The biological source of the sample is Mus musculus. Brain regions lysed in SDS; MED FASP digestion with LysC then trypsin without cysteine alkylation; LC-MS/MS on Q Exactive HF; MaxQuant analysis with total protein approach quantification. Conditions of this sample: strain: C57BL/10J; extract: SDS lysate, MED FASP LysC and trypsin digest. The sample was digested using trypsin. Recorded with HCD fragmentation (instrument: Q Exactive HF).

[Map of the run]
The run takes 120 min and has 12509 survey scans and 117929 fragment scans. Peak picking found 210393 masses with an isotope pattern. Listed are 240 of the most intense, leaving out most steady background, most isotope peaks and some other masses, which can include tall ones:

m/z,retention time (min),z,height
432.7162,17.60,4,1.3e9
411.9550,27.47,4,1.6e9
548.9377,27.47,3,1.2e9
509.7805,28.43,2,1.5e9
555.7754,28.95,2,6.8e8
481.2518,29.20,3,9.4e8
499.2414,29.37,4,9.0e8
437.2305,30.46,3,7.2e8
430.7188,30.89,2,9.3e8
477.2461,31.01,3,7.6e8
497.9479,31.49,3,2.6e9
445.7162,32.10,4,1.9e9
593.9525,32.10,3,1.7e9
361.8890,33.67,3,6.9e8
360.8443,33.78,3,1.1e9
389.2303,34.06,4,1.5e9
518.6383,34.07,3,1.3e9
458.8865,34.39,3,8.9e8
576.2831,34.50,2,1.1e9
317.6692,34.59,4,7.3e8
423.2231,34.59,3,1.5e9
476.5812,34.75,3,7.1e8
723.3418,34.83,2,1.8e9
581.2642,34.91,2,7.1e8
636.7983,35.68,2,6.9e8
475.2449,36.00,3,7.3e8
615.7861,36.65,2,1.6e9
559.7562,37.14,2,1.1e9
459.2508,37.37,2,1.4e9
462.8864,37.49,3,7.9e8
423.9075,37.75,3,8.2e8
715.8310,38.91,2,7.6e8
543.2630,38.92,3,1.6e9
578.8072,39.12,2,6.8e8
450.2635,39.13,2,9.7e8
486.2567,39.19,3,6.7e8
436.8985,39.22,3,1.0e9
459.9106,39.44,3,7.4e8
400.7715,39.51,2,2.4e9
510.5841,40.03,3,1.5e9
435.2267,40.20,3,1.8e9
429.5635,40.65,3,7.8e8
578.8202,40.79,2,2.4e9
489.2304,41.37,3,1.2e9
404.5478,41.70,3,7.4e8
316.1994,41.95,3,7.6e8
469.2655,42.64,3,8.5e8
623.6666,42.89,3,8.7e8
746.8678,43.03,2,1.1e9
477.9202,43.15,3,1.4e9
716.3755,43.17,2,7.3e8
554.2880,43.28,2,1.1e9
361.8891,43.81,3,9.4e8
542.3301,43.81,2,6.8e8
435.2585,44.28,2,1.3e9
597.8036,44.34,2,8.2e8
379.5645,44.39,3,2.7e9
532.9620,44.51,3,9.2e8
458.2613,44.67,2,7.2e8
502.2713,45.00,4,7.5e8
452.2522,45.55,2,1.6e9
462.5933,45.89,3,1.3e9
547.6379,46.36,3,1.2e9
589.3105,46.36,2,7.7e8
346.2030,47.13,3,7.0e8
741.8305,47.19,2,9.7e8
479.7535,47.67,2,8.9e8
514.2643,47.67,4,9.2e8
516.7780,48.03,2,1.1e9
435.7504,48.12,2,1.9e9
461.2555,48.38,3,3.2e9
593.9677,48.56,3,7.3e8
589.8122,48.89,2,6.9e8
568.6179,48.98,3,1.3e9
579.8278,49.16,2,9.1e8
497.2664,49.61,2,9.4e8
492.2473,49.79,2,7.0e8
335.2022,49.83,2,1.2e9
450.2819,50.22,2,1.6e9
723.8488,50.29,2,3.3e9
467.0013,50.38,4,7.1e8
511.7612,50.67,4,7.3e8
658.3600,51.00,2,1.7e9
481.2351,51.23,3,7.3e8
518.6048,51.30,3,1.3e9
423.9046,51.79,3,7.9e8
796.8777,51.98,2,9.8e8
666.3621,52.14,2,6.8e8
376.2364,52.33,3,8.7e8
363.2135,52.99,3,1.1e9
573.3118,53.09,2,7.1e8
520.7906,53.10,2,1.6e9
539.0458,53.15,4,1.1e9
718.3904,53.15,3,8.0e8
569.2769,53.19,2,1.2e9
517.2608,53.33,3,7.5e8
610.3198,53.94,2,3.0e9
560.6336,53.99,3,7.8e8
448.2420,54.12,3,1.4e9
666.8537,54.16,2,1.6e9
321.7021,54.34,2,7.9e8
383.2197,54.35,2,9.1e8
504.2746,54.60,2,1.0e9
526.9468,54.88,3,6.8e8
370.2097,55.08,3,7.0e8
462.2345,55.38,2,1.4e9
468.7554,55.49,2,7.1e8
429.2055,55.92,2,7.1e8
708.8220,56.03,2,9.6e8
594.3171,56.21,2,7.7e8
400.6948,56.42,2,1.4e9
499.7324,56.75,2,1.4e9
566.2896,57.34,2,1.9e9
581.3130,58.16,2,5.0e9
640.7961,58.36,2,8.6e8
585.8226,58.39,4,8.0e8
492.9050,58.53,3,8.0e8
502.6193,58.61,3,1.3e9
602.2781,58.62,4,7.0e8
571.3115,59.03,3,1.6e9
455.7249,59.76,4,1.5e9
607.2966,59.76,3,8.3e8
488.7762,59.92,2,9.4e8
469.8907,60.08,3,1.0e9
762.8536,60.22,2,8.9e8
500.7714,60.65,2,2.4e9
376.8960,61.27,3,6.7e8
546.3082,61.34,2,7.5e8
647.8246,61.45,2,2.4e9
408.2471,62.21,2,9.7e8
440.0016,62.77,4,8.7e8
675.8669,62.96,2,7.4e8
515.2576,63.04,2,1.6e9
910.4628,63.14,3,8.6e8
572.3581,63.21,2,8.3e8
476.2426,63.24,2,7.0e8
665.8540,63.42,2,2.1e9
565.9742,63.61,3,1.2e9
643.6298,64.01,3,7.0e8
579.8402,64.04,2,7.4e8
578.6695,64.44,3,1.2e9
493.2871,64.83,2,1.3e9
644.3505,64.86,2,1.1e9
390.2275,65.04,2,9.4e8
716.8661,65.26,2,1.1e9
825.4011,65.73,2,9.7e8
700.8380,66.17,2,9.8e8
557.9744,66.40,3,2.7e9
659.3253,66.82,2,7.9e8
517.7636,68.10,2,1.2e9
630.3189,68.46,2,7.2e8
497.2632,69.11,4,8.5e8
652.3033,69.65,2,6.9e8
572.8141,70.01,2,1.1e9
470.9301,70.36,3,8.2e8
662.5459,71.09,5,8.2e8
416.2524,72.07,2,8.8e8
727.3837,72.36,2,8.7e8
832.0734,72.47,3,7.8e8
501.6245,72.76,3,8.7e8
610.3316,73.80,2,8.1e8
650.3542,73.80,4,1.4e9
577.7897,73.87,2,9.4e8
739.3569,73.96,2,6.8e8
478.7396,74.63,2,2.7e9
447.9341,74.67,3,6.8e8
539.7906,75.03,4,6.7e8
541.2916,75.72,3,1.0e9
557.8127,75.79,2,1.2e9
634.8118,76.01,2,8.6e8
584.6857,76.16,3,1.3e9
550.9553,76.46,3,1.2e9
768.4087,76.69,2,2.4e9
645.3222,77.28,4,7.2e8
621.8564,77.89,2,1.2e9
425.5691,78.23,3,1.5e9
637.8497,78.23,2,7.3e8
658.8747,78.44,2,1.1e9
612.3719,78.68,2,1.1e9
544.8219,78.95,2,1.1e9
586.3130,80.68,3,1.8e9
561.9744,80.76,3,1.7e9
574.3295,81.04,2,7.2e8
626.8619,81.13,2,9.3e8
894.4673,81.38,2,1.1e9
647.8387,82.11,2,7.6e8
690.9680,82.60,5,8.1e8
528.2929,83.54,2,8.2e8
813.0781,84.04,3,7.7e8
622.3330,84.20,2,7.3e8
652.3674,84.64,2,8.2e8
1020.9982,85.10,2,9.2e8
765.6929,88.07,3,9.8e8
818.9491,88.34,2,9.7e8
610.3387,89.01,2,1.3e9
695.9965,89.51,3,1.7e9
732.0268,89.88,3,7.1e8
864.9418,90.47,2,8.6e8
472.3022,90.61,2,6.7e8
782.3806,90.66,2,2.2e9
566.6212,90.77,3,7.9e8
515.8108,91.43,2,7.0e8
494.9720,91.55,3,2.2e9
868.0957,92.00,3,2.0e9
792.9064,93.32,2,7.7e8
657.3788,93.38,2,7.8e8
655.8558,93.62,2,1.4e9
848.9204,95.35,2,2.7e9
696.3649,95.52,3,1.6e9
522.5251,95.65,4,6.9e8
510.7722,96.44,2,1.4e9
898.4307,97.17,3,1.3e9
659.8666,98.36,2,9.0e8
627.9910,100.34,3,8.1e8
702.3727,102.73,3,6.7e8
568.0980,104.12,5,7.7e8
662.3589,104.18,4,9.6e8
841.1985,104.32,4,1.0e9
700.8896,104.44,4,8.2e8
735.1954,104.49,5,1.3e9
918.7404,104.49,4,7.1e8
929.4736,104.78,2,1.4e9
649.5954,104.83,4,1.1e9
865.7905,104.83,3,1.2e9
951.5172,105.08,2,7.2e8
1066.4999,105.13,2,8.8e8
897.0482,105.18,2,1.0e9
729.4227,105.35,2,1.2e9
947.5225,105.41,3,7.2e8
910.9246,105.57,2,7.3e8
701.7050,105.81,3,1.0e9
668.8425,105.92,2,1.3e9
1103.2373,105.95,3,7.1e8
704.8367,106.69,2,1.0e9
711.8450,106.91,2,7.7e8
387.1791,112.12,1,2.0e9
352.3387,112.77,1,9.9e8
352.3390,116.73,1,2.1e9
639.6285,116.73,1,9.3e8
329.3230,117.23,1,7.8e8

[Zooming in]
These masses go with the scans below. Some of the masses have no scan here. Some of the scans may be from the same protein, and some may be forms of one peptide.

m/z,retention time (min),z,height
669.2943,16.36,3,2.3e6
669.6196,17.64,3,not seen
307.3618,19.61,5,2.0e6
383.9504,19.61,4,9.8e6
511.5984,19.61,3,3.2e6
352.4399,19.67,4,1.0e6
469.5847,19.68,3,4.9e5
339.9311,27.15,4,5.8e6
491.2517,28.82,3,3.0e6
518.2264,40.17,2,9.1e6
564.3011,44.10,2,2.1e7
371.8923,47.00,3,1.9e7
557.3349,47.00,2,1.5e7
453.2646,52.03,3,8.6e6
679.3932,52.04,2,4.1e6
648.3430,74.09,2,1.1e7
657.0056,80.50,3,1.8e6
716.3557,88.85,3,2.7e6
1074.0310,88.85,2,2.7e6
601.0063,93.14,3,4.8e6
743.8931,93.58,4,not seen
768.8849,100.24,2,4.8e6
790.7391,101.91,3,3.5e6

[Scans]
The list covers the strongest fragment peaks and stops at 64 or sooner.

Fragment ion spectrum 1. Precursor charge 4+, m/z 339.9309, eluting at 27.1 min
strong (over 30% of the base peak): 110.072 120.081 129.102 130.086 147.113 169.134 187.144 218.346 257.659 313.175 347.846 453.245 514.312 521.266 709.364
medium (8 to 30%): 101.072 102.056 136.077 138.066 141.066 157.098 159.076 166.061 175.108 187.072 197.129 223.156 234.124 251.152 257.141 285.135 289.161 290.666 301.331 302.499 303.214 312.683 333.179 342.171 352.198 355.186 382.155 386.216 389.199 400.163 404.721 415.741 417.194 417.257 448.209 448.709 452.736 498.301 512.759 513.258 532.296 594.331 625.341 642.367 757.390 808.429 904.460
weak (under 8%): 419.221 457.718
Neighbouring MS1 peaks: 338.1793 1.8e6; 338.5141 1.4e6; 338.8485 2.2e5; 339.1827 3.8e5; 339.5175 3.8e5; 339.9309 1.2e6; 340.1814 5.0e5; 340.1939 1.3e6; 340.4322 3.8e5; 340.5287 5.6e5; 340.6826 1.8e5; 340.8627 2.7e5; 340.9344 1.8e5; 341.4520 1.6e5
Ion assignments:
m/z 147.113: y1 +K
m/z 303.214: y2 +R
m/z 417.257: y3 +N
m/z 514.312: y4 +P
m/z 257.659: y4++
m/z 642.367: y5 +Q
m/z 757.390: y6 +D
m/z 904.460: y7 +F
m/z 452.736: y7++
m/z 521.266: y8++ +H
m/z 347.846: y8+++
m/z 419.221: y10+++ +TL
m/z 453.245: b4
m/z 129.102: y1-H2O
m/z 130.086: y1-NH3
m/z 625.341: y5-NH3
m/z 313.175: y5-NH3++
m/z 512.759: y8-NH3++
m/z 175.108: a2
m/z 223.156: LH-CO internal
m/z 251.152: LH internal
m/z 257.141: HF-CO internal
m/z 285.135: HF internal
m/z 352.198: TLH internal
m/z 400.163: HFD internal
m/z 101.072: imm Q
m/z 110.072: imm H
m/z 120.081: imm F
m/z 513.258: y8-NH3++ isotope
Possible sequences:
1. TTLHFDQPNRK [0.99]
From: RAB11-binding protein RELCH (Relch, Q148V7)

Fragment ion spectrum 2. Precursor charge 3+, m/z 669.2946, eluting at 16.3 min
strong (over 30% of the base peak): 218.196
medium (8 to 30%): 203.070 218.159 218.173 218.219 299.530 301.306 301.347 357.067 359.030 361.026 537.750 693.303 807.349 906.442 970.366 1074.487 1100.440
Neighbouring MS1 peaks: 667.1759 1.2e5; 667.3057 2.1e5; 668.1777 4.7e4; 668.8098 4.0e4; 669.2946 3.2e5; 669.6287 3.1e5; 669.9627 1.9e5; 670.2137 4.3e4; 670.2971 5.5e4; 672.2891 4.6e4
Ion assignments:
m/z 693.303: y6
m/z 807.349: y7 +N
m/z 1074.487: y10 +PAV
m/z 537.750: y10++
m/z 203.070: b2 +DS
m/z 1100.440: b10
Possible sequences:
1. DSEDNRQSPAVNSSDQEK [0.90]
From: RAB11-binding protein RELCH (Relch, Q148V7)

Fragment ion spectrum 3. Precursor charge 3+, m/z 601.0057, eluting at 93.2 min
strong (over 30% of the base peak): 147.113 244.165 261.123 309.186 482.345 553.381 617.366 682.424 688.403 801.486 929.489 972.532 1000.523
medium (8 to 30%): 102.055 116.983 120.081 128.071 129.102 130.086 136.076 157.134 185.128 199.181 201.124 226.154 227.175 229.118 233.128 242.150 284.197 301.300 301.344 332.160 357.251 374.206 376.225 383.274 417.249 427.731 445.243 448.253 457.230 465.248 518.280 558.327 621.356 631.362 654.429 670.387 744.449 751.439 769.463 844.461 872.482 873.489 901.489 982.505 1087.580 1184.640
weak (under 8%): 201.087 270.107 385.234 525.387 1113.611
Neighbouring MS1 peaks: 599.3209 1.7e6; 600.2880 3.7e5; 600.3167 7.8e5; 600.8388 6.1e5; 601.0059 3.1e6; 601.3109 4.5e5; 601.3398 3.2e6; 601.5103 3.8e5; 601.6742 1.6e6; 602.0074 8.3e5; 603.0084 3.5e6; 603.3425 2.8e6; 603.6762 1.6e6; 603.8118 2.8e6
Ion assignments:
m/z 147.113: y1 +K
m/z 244.165: y2 +P
m/z 357.251: y3 +L
m/z 617.366: y5 +PY
m/z 309.186: y5++
m/z 688.403: y6 +A
m/z 801.486: y7 +L
m/z 383.274: b3 +RLL
m/z 482.345: b4 +V
m/z 553.381: b5 +A
m/z 682.424: b6 +E
m/z 769.463: b7 +S
m/z 385.234: b7++
m/z 929.489: b9 +CG
m/z 465.248: b9++
m/z 1000.523: b10 +A
m/z 1113.611: b11 +L
m/z 1184.640: b12 +A
m/z 129.102: y1-H2O
m/z 130.086: y1-NH3
m/z 226.154: y2-H2O
m/z 751.439: b7-H2O
m/z 376.225: b7-H2O++
m/z 427.731: b8-H2O++
m/z 982.505: b10-H2O
m/z 525.387: a5
m/z 654.429: a6
m/z 901.489: a9
m/z 972.532: a10
m/z 157.134: AL-CO internal
m/z 185.128: AL internal
m/z 199.181: LL-CO internal
m/z 201.087: AE internal
m/z 227.175: LL internal
m/z 233.128: PY-CO internal
m/z 242.150: GAL internal
m/z 261.123: PY internal
m/z 284.197: LVA internal
m/z 332.160: APY internal
m/z 374.206: PYL internal
m/z 445.243: LAPY internal
m/z 102.055: imm E
m/z 136.076: imm Y
Possible sequences:
1. RLLVAESCGALAPYLPK [0.99]
From: RAB11-binding protein RELCH (Relch, Q148V7)
Apparently also in the isolation window: LDVEIILEEK, 2+, precursor 600.84. Ions: b2 229.118, b4 457.230, y4 518.280, y5 631.362, y6 744.449, y7 873.489

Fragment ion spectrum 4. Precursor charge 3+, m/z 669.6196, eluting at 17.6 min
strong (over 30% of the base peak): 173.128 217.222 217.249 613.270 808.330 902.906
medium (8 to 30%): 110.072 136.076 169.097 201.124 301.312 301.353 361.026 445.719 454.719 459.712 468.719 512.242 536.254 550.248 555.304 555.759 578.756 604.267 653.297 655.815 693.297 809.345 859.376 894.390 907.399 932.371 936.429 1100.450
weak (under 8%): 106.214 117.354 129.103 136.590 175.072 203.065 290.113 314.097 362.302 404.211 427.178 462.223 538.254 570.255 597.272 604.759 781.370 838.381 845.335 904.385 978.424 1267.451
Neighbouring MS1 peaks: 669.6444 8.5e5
Against scan 2, the neutral mass is about 0.97 Da heavier. Shared peaks include that scan's b2, b10 and y6. Moved by the same mass: that scan's y7 to 808.330.
Ion assignments:
m/z 404.211: y3 +QEK
m/z 693.297: y6 +SSD
m/z 808.330: y7 +N(+0.98)
m/z 907.399: y8 +V
m/z 978.424: y9 +A
m/z 538.254: y10++ +P
m/z 838.381: y15++
m/z 902.906: y16++ +E
m/z 203.065: b2 +DS
m/z 845.335: b7
m/z 932.371: b8 +S
m/z 1100.450: b10 +PA
m/z 129.103: y1-H2O
m/z 894.390: y16-NH3++
m/z 314.097: b3-H2O
m/z 175.072: a2
Possible sequences:
1. DSEDNRQSPAVN(+0.98)SSDQEK [0.98]
From: RAB11-binding protein RELCH (Relch, Q148V7)

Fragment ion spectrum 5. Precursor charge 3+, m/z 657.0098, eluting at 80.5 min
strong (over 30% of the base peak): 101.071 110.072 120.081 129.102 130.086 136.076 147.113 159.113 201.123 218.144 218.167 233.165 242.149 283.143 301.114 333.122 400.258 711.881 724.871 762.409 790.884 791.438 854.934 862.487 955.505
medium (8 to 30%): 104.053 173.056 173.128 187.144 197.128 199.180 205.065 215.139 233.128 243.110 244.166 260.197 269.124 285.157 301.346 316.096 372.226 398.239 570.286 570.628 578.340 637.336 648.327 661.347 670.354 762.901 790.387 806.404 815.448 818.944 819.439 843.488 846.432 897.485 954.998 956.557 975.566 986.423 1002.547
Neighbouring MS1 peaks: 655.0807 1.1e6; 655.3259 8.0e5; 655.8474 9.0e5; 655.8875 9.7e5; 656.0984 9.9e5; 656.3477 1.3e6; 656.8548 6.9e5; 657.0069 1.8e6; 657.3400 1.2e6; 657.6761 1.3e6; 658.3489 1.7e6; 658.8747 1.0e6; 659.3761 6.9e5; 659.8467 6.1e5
Ion assignments:
m/z 147.113: y1 +K
m/z 578.340: y4 +FQR
m/z 791.438: y6 +NV
m/z 862.487: y7 +A
m/z 975.566: y8 +L
m/z 661.347: y12++
m/z 711.881: y13++ +T
m/z 762.409: y14++ +T
m/z 818.944: y15++ +L
m/z 205.065: b2 +M(+15.99)G
m/z 333.122: b3 +Q
m/z 129.102: y1-H2O
m/z 130.086: y1-NH3
m/z 269.124: b3-CH4SO
m/z 316.096: b3-NH3
m/z 285.157: ANV internal
m/z 398.239: LANV internal
m/z 101.071: imm Q
m/z 104.053: imm M
m/z 120.081: imm F
m/z 819.439: y15++ isotope
Possible sequences:
1. M(+15.99)GQLTTSGAMLANVFQRK [0.90]
From: RAB11-binding protein RELCH (Relch, Q148V7)

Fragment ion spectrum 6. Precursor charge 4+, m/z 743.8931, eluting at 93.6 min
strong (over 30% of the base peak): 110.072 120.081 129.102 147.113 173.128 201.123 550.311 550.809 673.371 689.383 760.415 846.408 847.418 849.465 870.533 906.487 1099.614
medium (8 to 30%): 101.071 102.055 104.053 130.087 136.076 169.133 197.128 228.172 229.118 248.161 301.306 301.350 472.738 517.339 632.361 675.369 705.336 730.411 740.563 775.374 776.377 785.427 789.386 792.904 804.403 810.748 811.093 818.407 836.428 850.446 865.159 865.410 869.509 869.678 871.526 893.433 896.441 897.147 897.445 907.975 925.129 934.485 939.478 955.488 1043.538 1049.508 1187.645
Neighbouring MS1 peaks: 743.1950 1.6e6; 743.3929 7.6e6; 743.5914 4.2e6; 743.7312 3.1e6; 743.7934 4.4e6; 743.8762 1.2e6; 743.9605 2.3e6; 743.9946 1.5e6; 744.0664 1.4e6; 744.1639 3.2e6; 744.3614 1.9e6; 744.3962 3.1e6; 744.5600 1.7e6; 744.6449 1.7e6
Ion assignments:
m/z 147.113: y1 +K
m/z 248.161: y2 +T
m/z 517.339: y5 +GVL
m/z 228.172: b2 +VK
m/z 849.465: b14++
m/z 906.487: b15++ +N
m/z 129.102: y1-H2O
m/z 130.087: y1-NH3
m/z 101.071: imm Q
m/z 102.055: imm E
m/z 120.081: imm F
Possible sequences:
1. VKPQFQEILRLSEENIDSSAGNGVLTK [0.60]
2. none of these [0.40]
From: RAB11-binding protein RELCH (Relch, Q148V7), if the peptide is right

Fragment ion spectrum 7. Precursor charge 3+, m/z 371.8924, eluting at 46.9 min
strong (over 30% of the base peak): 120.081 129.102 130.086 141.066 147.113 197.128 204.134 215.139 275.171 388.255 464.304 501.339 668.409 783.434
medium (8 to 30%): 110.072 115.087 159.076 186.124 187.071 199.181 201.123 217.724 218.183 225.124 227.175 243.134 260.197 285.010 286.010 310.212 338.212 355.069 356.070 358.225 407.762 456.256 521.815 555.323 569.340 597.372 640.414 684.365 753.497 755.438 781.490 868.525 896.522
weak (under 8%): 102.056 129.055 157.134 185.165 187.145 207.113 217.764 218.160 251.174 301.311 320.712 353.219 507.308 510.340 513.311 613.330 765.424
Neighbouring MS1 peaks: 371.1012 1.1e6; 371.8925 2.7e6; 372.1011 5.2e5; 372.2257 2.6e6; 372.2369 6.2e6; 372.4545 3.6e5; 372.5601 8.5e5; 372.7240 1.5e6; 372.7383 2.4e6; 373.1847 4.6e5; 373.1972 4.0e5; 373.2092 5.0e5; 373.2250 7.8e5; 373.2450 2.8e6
Ion assignments:
m/z 147.113: y1 +K
m/z 260.197: y2 +I
m/z 358.225: y6++
m/z 407.762: y7++ +V
m/z 464.304: y8++ +L
m/z 521.815: y9++ +D
m/z 187.071: b2 +AD
m/z 555.323: b5 +LVR
m/z 684.365: b6 +E
m/z 129.102: y1-H2O
m/z 130.086: y1-NH3
m/z 513.311: y9-NH3++
m/z 159.076: a2
m/z 456.256: VREA internal
m/z 102.056: imm E
Possible sequences:
1. ADLVREAVIK [0.98]
From: RAB11-binding protein RELCH (Relch, Q148V7)

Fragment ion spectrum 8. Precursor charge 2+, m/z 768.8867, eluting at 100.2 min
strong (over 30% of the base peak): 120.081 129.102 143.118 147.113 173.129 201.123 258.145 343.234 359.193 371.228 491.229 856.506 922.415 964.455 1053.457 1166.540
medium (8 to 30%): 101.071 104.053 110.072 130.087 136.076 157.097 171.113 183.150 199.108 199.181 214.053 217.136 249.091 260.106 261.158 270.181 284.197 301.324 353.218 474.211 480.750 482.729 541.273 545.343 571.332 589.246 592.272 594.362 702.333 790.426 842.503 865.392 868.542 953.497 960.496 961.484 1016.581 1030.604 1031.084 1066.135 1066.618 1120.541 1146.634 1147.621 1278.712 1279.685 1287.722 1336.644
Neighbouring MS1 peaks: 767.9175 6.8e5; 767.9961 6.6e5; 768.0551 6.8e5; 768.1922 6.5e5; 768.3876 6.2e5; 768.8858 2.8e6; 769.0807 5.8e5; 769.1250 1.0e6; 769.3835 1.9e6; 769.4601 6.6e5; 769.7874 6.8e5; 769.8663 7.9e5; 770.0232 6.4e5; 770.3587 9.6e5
Ion assignments:
m/z 147.113: y1 +K
m/z 359.193: y3 +PD
m/z 589.246: y5 +DD
m/z 702.333: y6 +I
m/z 865.392: y7 +Y
m/z 922.415: y8 +G
m/z 1053.457: y9 +M
m/z 1166.540: y10 +I
m/z 1336.644: y12 +GI
m/z 201.123: b2 +SL
m/z 258.145: b3 +G
m/z 371.228: b4 +I
m/z 129.102: y1-H2O
m/z 130.087: y1-NH3
m/z 353.218: b4-H2O
m/z 173.129: a2
m/z 343.234: a4
m/z 143.118: LG-CO internal
m/z 171.113: LG internal
m/z 284.197: LGI internal
m/z 104.053: imm M
m/z 136.076: imm Y
Possible sequences:
1. SLGIIMGYIDDPDK [0.99]
From: RAB11-binding protein RELCH (Relch, Q148V7)

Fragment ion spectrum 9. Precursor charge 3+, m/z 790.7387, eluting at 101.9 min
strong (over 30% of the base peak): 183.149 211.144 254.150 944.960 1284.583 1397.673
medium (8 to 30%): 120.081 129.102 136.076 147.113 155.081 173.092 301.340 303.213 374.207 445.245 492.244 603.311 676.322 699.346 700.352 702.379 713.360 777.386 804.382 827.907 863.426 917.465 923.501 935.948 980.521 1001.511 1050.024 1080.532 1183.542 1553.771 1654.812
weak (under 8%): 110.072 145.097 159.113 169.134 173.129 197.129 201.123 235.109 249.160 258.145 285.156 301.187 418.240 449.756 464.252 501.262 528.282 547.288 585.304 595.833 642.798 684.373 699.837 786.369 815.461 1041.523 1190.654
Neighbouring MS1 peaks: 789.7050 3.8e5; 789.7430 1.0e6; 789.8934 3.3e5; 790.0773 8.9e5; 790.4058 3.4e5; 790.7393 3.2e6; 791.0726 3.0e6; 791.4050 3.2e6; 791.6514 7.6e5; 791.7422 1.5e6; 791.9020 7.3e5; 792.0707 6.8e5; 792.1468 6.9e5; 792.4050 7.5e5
Ion assignments:
m/z 147.113: y1 +K
m/z 303.213: y2 +R
m/z 418.240: y3 +D
m/z 547.288: y4 +E
m/z 676.322: y5 +E
m/z 804.382: y6 +Q
m/z 917.465: y7 +I
m/z 1080.532: y8 +Y
m/z 1183.542: y9 +C
m/z 1284.583: y10 +T
m/z 642.798: y10++
m/z 1397.673: y11 +L
m/z 699.346: y11++
m/z 1553.771: y13 +GV
m/z 777.386: y13++
m/z 1654.812: y14 +T
m/z 827.907: y14++
m/z 863.426: y15++ +A
m/z 944.960: y16++ +Y
m/z 1001.511: y17++ +I
m/z 1050.024: y18++ +P
m/z 700.352: y18+++
m/z 173.092: b2 +AT
m/z 129.102: y1-H2O
m/z 786.369: y6-H2O
m/z 935.948: y16-H2O++
m/z 1041.523: y18-NH3++
m/z 155.081: b2-H2O
m/z 254.150: b3-H2O
m/z 145.097: a2
m/z 169.134: VP-CO internal
m/z 173.129: TV-CO internal
m/z 183.149: PI-CO internal
m/z 197.129: VP internal
m/z 201.123: TV internal
m/z 211.144: PI internal
m/z 235.109: YA internal
m/z 258.145: TGV internal
m/z 374.207: PIY internal
m/z 445.245: PIYA internal
m/z 603.311: PIYATG internal
m/z 136.076: imm Y
Possible sequences:
1. ATVPIYATGVLTCYIQEEDRK [0.99]
From: RAB11-binding protein RELCH (Relch, Q148V7)

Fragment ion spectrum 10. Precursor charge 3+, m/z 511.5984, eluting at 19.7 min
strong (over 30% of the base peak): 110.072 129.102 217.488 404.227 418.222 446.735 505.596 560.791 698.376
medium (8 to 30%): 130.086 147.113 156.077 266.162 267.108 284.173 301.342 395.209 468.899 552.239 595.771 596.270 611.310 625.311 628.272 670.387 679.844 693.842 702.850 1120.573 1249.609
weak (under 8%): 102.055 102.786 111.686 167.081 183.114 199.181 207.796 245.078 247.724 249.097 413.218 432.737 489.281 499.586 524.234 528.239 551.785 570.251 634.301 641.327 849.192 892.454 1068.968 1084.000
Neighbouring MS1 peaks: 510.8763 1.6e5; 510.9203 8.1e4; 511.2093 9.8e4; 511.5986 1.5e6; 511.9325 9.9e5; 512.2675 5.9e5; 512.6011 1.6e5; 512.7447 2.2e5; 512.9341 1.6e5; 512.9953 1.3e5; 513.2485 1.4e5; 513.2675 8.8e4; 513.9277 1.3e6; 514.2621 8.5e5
Ion assignments:
m/z 147.113: y1 +K
m/z 284.173: y2 +H
m/z 413.218: y3 +E
m/z 528.239: y4 +D
m/z 641.327: y5 +L
m/z 698.376: b6
m/z 418.222: b7++ +H
m/z 892.454: b8 +G
m/z 446.735: b8++
m/z 1120.573: b10 +LD
m/z 560.791: b10++
m/z 1249.609: b11 +E
m/z 625.311: b11++
m/z 693.842: b12++ +H
m/z 129.102: y1-H2O
m/z 130.086: y1-NH3
m/z 266.162: y2-H2O
m/z 395.209: y3-H2O
m/z 551.785: b10-H2O++
m/z 199.181: a2
m/z 670.387: a6
m/z 505.596: parent-H2O+++
m/z 245.078: DE internal
m/z 249.097: EH-H2O internal
m/z 267.108: EH internal
m/z 102.055: imm E
m/z 110.072: imm H
Possible sequences:
1. LLREGEHGLDEHK [0.99]
From: RAB11-binding protein RELCH (Relch, Q148V7)

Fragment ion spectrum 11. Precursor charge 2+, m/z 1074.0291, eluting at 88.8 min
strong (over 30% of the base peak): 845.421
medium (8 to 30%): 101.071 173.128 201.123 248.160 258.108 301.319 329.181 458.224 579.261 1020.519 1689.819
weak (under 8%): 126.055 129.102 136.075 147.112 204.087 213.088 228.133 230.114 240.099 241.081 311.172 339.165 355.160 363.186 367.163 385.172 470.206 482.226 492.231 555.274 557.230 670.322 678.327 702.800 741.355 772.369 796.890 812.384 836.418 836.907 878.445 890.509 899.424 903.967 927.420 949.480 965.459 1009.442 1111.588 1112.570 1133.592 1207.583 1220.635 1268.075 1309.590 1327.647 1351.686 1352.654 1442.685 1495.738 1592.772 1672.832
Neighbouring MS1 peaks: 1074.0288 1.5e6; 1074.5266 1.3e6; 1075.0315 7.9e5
Ion assignments:
m/z 147.112: y1 +K
m/z 248.160: y2 +T
m/z 363.186: y3 +D
m/z 492.231: y4 +E
m/z 579.261: y5 +S
m/z 678.327: y6 +V
m/z 878.445: y8 +SL
m/z 949.480: y9 +A
m/z 1020.519: y10 +A
m/z 1133.592: y11 +I
m/z 1220.635: y12 +S
m/z 1351.686: y13 +M
m/z 1495.738: y15 +GS
m/z 1592.772: y16 +P
m/z 796.890: y16++
m/z 1689.819: y17 +P
m/z 845.421: y17++
m/z 201.123: b2 +TV
m/z 329.181: b3 +Q
m/z 458.224: b4 +E
m/z 555.274: b5 +P
m/z 927.420: b9
m/z 129.102: y1-H2O
m/z 836.418: y17-H2O++
m/z 836.907: y17-NH3++
m/z 965.459: y19-NH3++
m/z 311.172: b3-H2O
m/z 173.128: a2
m/z 899.424: a9
m/z 228.133: VQ internal
m/z 230.114: AAS internal
m/z 240.099: QE-H2O internal
m/z 258.108: QE internal
m/z 339.165: PPGS internal
m/z 355.160: QEP internal
m/z 470.206: PPGSM internal
m/z 101.071: imm Q
Possible sequences:
1. TVQEPPGSMSIAASLVSEDTK [0.99]
From: RAB11-binding protein RELCH (Relch, Q148V7)

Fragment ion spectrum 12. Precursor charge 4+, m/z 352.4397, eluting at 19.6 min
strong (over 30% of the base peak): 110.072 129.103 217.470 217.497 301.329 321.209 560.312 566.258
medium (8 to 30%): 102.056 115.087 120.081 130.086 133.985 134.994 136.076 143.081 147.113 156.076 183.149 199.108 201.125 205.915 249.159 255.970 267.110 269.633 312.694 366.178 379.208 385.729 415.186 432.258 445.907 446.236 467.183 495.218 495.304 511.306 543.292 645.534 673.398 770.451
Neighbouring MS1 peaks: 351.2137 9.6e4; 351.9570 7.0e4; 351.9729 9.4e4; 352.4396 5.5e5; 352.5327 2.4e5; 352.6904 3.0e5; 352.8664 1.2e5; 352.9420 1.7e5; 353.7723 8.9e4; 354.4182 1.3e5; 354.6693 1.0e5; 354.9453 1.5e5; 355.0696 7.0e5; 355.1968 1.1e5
Ion assignments:
m/z 147.113: y1 +K
m/z 432.258: y3 +ER
m/z 560.312: y4 +Q
m/z 673.398: y5 +L
m/z 770.451: y6 +P
m/z 385.729: y6++
m/z 379.208: y9+++ +HEV
m/z 445.907: y11+++ +AE
m/z 143.081: b2 +AA
m/z 129.103: y1-H2O
m/z 130.086: y1-NH3
m/z 543.292: y4-NH3
m/z 115.087: a2
m/z 366.178: HEV internal
m/z 495.218: EHEV internal
m/z 102.056: imm E
m/z 110.072: imm H
Possible sequences:
1. AAEHEVPLQERK [0.99]
From: RAB11-binding protein RELCH (Relch, Q148V7)

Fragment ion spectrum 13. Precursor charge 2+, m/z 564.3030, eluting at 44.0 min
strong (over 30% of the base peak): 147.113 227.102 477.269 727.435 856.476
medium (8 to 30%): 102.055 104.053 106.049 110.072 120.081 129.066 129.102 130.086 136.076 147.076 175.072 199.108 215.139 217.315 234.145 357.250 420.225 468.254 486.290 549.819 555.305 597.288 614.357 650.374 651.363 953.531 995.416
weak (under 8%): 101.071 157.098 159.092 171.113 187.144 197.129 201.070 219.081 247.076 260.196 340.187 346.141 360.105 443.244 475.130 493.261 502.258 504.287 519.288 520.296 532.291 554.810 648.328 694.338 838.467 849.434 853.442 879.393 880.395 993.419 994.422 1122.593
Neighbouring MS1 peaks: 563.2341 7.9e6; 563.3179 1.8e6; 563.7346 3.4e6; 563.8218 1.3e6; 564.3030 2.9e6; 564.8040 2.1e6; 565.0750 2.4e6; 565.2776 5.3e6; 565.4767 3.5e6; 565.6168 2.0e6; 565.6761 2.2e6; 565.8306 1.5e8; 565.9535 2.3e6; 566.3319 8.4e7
Ion assignments:
m/z 147.113: y1 +K
m/z 260.196: y2 +I
m/z 357.250: y3 +P
m/z 486.290: y4 +E
m/z 614.357: y5 +Q
m/z 727.435: y6 +I
m/z 856.476: y7 +E
m/z 953.531: y8 +P
m/z 477.269: y8++
m/z 175.072: b2 +SS
m/z 129.102: y1-H2O
m/z 130.086: y1-NH3
m/z 838.467: y7-H2O
m/z 420.225: y7-NH3++
m/z 147.076: a2
m/z 199.108: PE-CO internal
m/z 227.102: PE internal
m/z 340.187: PEI internal
m/z 597.288: PEIQE internal
m/z 694.338: PEIQEP internal
m/z 101.071: imm Q
m/z 102.055: imm E
Possible sequences:
1. SSPEIQEPIK [0.99]
From: RAB11-binding protein RELCH (Relch, Q148V7)

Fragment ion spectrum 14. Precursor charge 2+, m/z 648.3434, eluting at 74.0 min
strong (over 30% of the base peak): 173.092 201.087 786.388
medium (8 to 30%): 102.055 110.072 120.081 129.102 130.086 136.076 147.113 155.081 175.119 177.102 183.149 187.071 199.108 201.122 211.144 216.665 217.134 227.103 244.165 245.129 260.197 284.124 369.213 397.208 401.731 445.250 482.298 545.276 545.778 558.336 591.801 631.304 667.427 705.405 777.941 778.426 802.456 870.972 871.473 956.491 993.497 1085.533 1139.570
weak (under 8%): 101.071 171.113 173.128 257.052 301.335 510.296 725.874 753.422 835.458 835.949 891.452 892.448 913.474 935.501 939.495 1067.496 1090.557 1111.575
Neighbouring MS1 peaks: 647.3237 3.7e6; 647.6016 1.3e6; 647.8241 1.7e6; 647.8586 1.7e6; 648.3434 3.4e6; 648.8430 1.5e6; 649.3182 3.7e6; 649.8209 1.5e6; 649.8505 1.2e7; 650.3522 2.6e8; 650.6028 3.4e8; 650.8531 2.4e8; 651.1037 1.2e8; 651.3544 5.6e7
Ion assignments:
m/z 175.119: y1 +R
m/z 786.388: y6
m/z 956.491: y8 +GI
m/z 1085.533: y9 +E
m/z 591.801: y10++ +P
m/z 211.144: b2 +LP
m/z 397.208: b4 +EG
m/z 510.296: b5 +I
m/z 183.149: a2
m/z 369.213: a4
m/z 482.298: a5
m/z 284.124: PEG internal
m/z 101.071: imm Q
m/z 102.055: imm E
Possible sequences:
1. LPEGIPEQWAR [0.99]
From: Serine/threonine-protein kinase PAK 3 (Pak3, Q61036)
Apparently also in the isolation window: AEADLVRGTPEPFLAQAR, 3+, precursor 647.68. Ions: b2 201.087, y4 445.250, y5 558.336, y6 705.405, y7 802.456, b9 913.474, b11 1139.570

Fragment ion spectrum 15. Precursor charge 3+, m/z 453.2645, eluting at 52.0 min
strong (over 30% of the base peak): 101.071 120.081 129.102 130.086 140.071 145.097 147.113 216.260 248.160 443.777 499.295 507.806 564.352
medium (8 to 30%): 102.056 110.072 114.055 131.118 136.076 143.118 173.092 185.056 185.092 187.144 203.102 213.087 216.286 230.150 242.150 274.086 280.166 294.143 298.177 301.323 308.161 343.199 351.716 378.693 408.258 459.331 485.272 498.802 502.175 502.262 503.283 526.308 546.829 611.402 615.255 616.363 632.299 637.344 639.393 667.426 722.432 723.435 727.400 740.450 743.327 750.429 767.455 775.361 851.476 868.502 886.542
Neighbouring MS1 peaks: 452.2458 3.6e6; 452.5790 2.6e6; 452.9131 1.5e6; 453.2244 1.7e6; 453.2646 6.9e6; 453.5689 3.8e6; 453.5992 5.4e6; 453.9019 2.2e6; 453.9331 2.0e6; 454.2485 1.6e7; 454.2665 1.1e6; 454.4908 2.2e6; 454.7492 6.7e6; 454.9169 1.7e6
Ion assignments:
m/z 147.113: y1 +K
m/z 248.160: y2 +T
m/z 351.716: y6++
m/z 408.258: y7++ +L
m/z 886.542: y8 +A
m/z 443.777: y8++
m/z 507.806: y9++ +Q
m/z 564.352: y10++ +I
m/z 129.102: y1-H2O
m/z 130.086: y1-NH3
m/z 230.150: y2-H2O
m/z 498.802: y9-H2O++
m/z 499.295: y9-NH3++
m/z 213.087: b2-H2O
m/z 102.056: a1
m/z 203.102: a2
m/z 242.150: IQ internal
m/z 343.199: TIQ internal
m/z 101.071: imm Q
Possible sequences:
1. ETIQALRANLTK [0.99]
From: RAB11-binding protein RELCH (Relch, Q148V7)

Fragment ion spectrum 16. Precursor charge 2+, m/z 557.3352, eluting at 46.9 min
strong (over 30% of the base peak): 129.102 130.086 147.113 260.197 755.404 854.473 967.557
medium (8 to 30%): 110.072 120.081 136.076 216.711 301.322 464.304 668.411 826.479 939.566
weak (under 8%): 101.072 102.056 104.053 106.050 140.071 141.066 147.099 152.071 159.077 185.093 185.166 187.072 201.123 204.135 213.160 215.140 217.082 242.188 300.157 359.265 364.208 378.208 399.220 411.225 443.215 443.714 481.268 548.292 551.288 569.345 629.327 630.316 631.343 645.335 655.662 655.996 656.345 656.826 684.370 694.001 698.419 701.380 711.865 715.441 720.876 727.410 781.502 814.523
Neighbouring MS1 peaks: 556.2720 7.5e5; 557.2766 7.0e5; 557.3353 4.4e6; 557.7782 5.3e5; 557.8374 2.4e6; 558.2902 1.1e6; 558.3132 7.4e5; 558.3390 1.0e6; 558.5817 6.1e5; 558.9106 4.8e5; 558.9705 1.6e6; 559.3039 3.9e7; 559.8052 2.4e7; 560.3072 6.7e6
Same neutral mass as scan 7, in a different charge state and at about the same time. Shared peaks include scan 7's b2, b6, y1, y2 and y8++.
Ion assignments:
m/z 147.113: y1 +K
m/z 260.197: y2 +I
m/z 359.265: y3 +V
m/z 715.441: y6 +REA
m/z 814.523: y7 +V
m/z 464.304: y8++ +L
m/z 187.072: b2 +AD
m/z 300.157: b3 +L
m/z 399.220: b4 +V
m/z 684.370: b6 +RE
m/z 755.404: b7 +A
m/z 378.208: b7++
m/z 854.473: b8 +V
m/z 967.557: b9 +I
m/z 129.102: y1-H2O
m/z 130.086: y1-NH3
m/z 242.188: y2-H2O
m/z 698.419: y6-NH3
m/z 159.077: a2
m/z 727.410: a7
m/z 826.479: a8
m/z 939.566: a9
m/z 185.166: LV-CO internal
m/z 213.160: LV internal
m/z 102.056: imm E
Possible sequences:
1. ADLVREAVIK [0.99]
From: RAB11-binding protein RELCH (Relch, Q148V7)

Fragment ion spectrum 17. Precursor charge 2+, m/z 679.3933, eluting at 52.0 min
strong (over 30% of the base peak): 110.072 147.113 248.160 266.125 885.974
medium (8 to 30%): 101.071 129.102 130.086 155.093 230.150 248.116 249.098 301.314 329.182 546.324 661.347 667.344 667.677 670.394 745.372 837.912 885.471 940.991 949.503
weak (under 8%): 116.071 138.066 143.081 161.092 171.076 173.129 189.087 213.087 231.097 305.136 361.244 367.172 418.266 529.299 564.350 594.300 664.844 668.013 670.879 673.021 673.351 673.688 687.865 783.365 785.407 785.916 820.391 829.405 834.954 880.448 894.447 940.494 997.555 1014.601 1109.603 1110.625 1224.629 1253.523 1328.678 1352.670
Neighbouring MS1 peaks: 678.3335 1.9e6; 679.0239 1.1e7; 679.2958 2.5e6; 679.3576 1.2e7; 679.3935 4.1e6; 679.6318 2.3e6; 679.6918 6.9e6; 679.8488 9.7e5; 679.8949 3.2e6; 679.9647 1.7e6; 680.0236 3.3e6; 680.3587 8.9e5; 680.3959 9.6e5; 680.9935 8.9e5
The same neutral mass as scan 15, in a different charge state and at about the same time. Recurring here: that scan's y1, y2 and y10++.
Ion assignments:
m/z 147.113: y1 +K
m/z 248.160: y2 +T
m/z 361.244: y3 +L
m/z 546.324: y5 +AN
m/z 1014.601: y9
m/z 564.350: y10++ +I
m/z 231.097: b2 +ET
m/z 1110.625: b10
m/z 129.102: y1-H2O
m/z 130.086: y1-NH3
m/z 230.150: y2-H2O
m/z 529.299: y5-NH3
m/z 213.087: b2-H2O
m/z 670.394: parent-H2O++
m/z 670.879: parent-NH3++
m/z 329.182: NLT internal
m/z 101.071: imm Q
Possible sequences:
1. ETIQALRANLTK [0.99]
From: RAB11-binding protein RELCH (Relch, Q148V7)
Apparently also in the isolation window: HQTVQLPREGLDDQGLTK, 3+, precursor 679.02. Ions: b2 266.125, b3 367.172, y4 418.266, b5 594.300, y6 661.347, y12 1328.678

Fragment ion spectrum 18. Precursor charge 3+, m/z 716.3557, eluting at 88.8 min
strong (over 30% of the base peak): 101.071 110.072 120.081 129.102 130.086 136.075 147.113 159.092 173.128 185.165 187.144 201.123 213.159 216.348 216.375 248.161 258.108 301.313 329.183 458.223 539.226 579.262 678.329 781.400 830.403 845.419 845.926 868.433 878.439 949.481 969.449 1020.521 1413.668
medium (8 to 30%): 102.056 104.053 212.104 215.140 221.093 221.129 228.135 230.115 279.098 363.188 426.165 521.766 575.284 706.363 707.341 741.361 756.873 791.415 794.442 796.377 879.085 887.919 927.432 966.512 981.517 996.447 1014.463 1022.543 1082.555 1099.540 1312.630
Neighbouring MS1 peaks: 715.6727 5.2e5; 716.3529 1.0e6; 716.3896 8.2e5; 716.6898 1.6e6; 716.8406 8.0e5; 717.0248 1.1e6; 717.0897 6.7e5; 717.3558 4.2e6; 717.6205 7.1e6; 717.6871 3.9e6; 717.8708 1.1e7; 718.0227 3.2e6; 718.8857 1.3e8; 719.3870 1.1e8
The same neutral mass as scan 11, in a different charge state and at about the same time. The peaks in common include that scan's y2, y3, y5, y6, y8, y9, y10 and y17++.
Ion assignments:
m/z 147.113: y1 +K
m/z 248.161: y2 +T
m/z 363.188: y3 +D
m/z 579.262: y5 +SE
m/z 678.329: y6 +V
m/z 791.415: y7 +L
m/z 878.439: y8 +S
m/z 949.481: y9 +A
m/z 1020.521: y10 +A
m/z 845.419: y17++
m/z 201.123: b2 +TV
m/z 329.183: b3 +Q
m/z 458.223: b4 +E
m/z 796.377: b8
m/z 927.432: b9 +M
m/z 1014.463: b10 +S
m/z 129.102: y1-H2O
m/z 130.086: y1-NH3
m/z 996.447: b10-H2O
m/z 173.128: a2
m/z 212.104: AAS-H2O internal
m/z 230.115: AAS internal
m/z 101.071: imm Q
m/z 102.056: imm E
m/z 104.053: imm M
m/z 845.926: y17++ isotope
Possible sequences:
1. TVQEPPGSMSIAASLVSEDTK [0.99]
From: RAB11-binding protein RELCH (Relch, Q148V7)

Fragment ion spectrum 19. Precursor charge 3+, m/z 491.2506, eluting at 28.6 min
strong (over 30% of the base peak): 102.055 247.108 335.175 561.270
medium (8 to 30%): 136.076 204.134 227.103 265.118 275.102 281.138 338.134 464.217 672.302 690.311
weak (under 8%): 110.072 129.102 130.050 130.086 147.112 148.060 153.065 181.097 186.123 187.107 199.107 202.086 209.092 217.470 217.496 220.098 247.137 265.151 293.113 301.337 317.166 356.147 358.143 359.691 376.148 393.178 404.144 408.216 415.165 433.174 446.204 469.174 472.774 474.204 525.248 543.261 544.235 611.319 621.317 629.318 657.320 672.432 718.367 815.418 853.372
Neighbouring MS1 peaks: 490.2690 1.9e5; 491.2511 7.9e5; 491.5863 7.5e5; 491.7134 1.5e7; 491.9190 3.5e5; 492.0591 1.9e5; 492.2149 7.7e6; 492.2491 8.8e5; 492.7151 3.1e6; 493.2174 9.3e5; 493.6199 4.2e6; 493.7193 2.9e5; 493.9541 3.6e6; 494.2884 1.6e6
Ion assignments:
m/z 147.112: y1 +K
m/z 621.317: y6
m/z 718.367: y7 +P
m/z 359.691: y7++
m/z 815.418: y8 +P
m/z 408.216: y8++
m/z 544.235: b4
m/z 657.320: b5 +L
m/z 129.102: y1-H2O
m/z 130.086: y1-NH3
m/z 102.055: a1
Possible sequences:
1. EREELPPSSVSNK [0.90]
From: RAB11-binding protein RELCH (Relch, Q148V7)

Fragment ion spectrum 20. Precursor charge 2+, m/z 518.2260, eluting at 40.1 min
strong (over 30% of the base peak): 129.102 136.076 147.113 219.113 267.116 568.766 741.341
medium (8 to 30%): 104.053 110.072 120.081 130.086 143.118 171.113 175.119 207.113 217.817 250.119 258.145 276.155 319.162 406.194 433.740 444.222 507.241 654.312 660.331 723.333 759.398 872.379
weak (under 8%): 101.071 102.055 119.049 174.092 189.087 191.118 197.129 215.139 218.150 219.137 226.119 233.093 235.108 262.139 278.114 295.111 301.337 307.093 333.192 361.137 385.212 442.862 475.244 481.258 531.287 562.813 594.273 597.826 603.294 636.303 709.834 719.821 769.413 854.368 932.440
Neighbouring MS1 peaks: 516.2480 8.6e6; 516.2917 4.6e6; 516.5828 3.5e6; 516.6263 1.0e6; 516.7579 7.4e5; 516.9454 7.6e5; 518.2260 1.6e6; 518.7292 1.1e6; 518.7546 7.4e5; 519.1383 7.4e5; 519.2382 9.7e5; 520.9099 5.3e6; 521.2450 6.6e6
Ion assignments:
m/z 147.113: y1 +K
m/z 262.139: y2 +D
m/z 319.162: y3 +G
m/z 406.194: y4 +S
m/z 507.241: y5 +T
m/z 654.312: y6 +F
m/z 741.341: y7 +S
m/z 872.379: y8 +M
m/z 295.111: b2 +YM
m/z 129.102: y1-H2O
m/z 130.086: y1-NH3
m/z 636.303: y6-H2O
m/z 723.333: y7-H2O
m/z 854.368: y8-H2O
m/z 267.116: a2
m/z 189.087: TS internal
m/z 207.113: SF-CO internal
m/z 235.108: SF internal
m/z 361.137: TSGD internal
m/z 104.053: imm M
m/z 120.081: imm F
m/z 136.076: imm Y
Possible sequences:
1. YMSFTSGDK [0.99]
From: Serine/threonine-protein kinase PAK 3 (Pak3, Q61036)

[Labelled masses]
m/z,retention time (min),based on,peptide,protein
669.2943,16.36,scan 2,DSEDNRQSPAVNSSDQEK,Relch
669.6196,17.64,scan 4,DSEDNRQSPAVN(+0.98)SSDQEK,Relch
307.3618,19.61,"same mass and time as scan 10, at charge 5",LLREGEHGLDEHK,Relch
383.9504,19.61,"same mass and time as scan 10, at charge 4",LLREGEHGLDEHK,Relch
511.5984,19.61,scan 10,LLREGEHGLDEHK,Relch
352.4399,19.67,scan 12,AAEHEVPLQERK,Relch
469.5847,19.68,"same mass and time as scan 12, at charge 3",AAEHEVPLQERK,Relch
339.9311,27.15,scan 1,TTLHFDQPNRK,Relch
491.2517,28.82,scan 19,EREELPPSSVSNK,Relch
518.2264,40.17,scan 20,YMSFTSGDK,Pak3
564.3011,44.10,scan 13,SSPEIQEPIK,Relch
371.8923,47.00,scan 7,ADLVREAVIK,Relch
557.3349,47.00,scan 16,ADLVREAVIK,Relch
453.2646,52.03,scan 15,ETIQALRANLTK,Relch
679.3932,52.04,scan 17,ETIQALRANLTK,Relch
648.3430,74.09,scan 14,LPEGIPEQWAR,Pak3
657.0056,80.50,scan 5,M(+15.99)GQLTTSGAMLANVFQRK,Relch
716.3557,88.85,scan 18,TVQEPPGSMSIAASLVSEDTK,Relch
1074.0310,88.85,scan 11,TVQEPPGSMSIAASLVSEDTK,Relch
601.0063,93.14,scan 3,RLLVAESCGALAPYLPK,Relch
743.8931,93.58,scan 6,VKPQFQEILRLSEENIDSSAGNGVLTK (uncertain),"Relch, if the peptide is right"
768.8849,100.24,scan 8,SLGIIMGYIDDPDK,Relch
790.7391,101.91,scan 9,ATVPIYATGVLTCYIQEEDRK,Relch

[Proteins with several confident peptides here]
- Scans 1, 2, 3, 4, 5, 7, 8, 9, 10, 11, 12, 13, 15, 16, 17, 18 and 19: 13 peptides of RAB11-binding protein RELCH (Relch, Q148V7). These scans cover residues 216-239, 243-252, 415-432, 461-484, 617-633, 653-676, 732-744, 905-925, 1171-1191 and 1198-1215 of its 1216 residues. Scan 6 may belong here too.
- Scans 14 and 20: 2 peptides of Serine/threonine-protein kinase PAK 3 (Pak3, Q61036). These scans cover residues 105-115 and 152-160 of its 559 residues.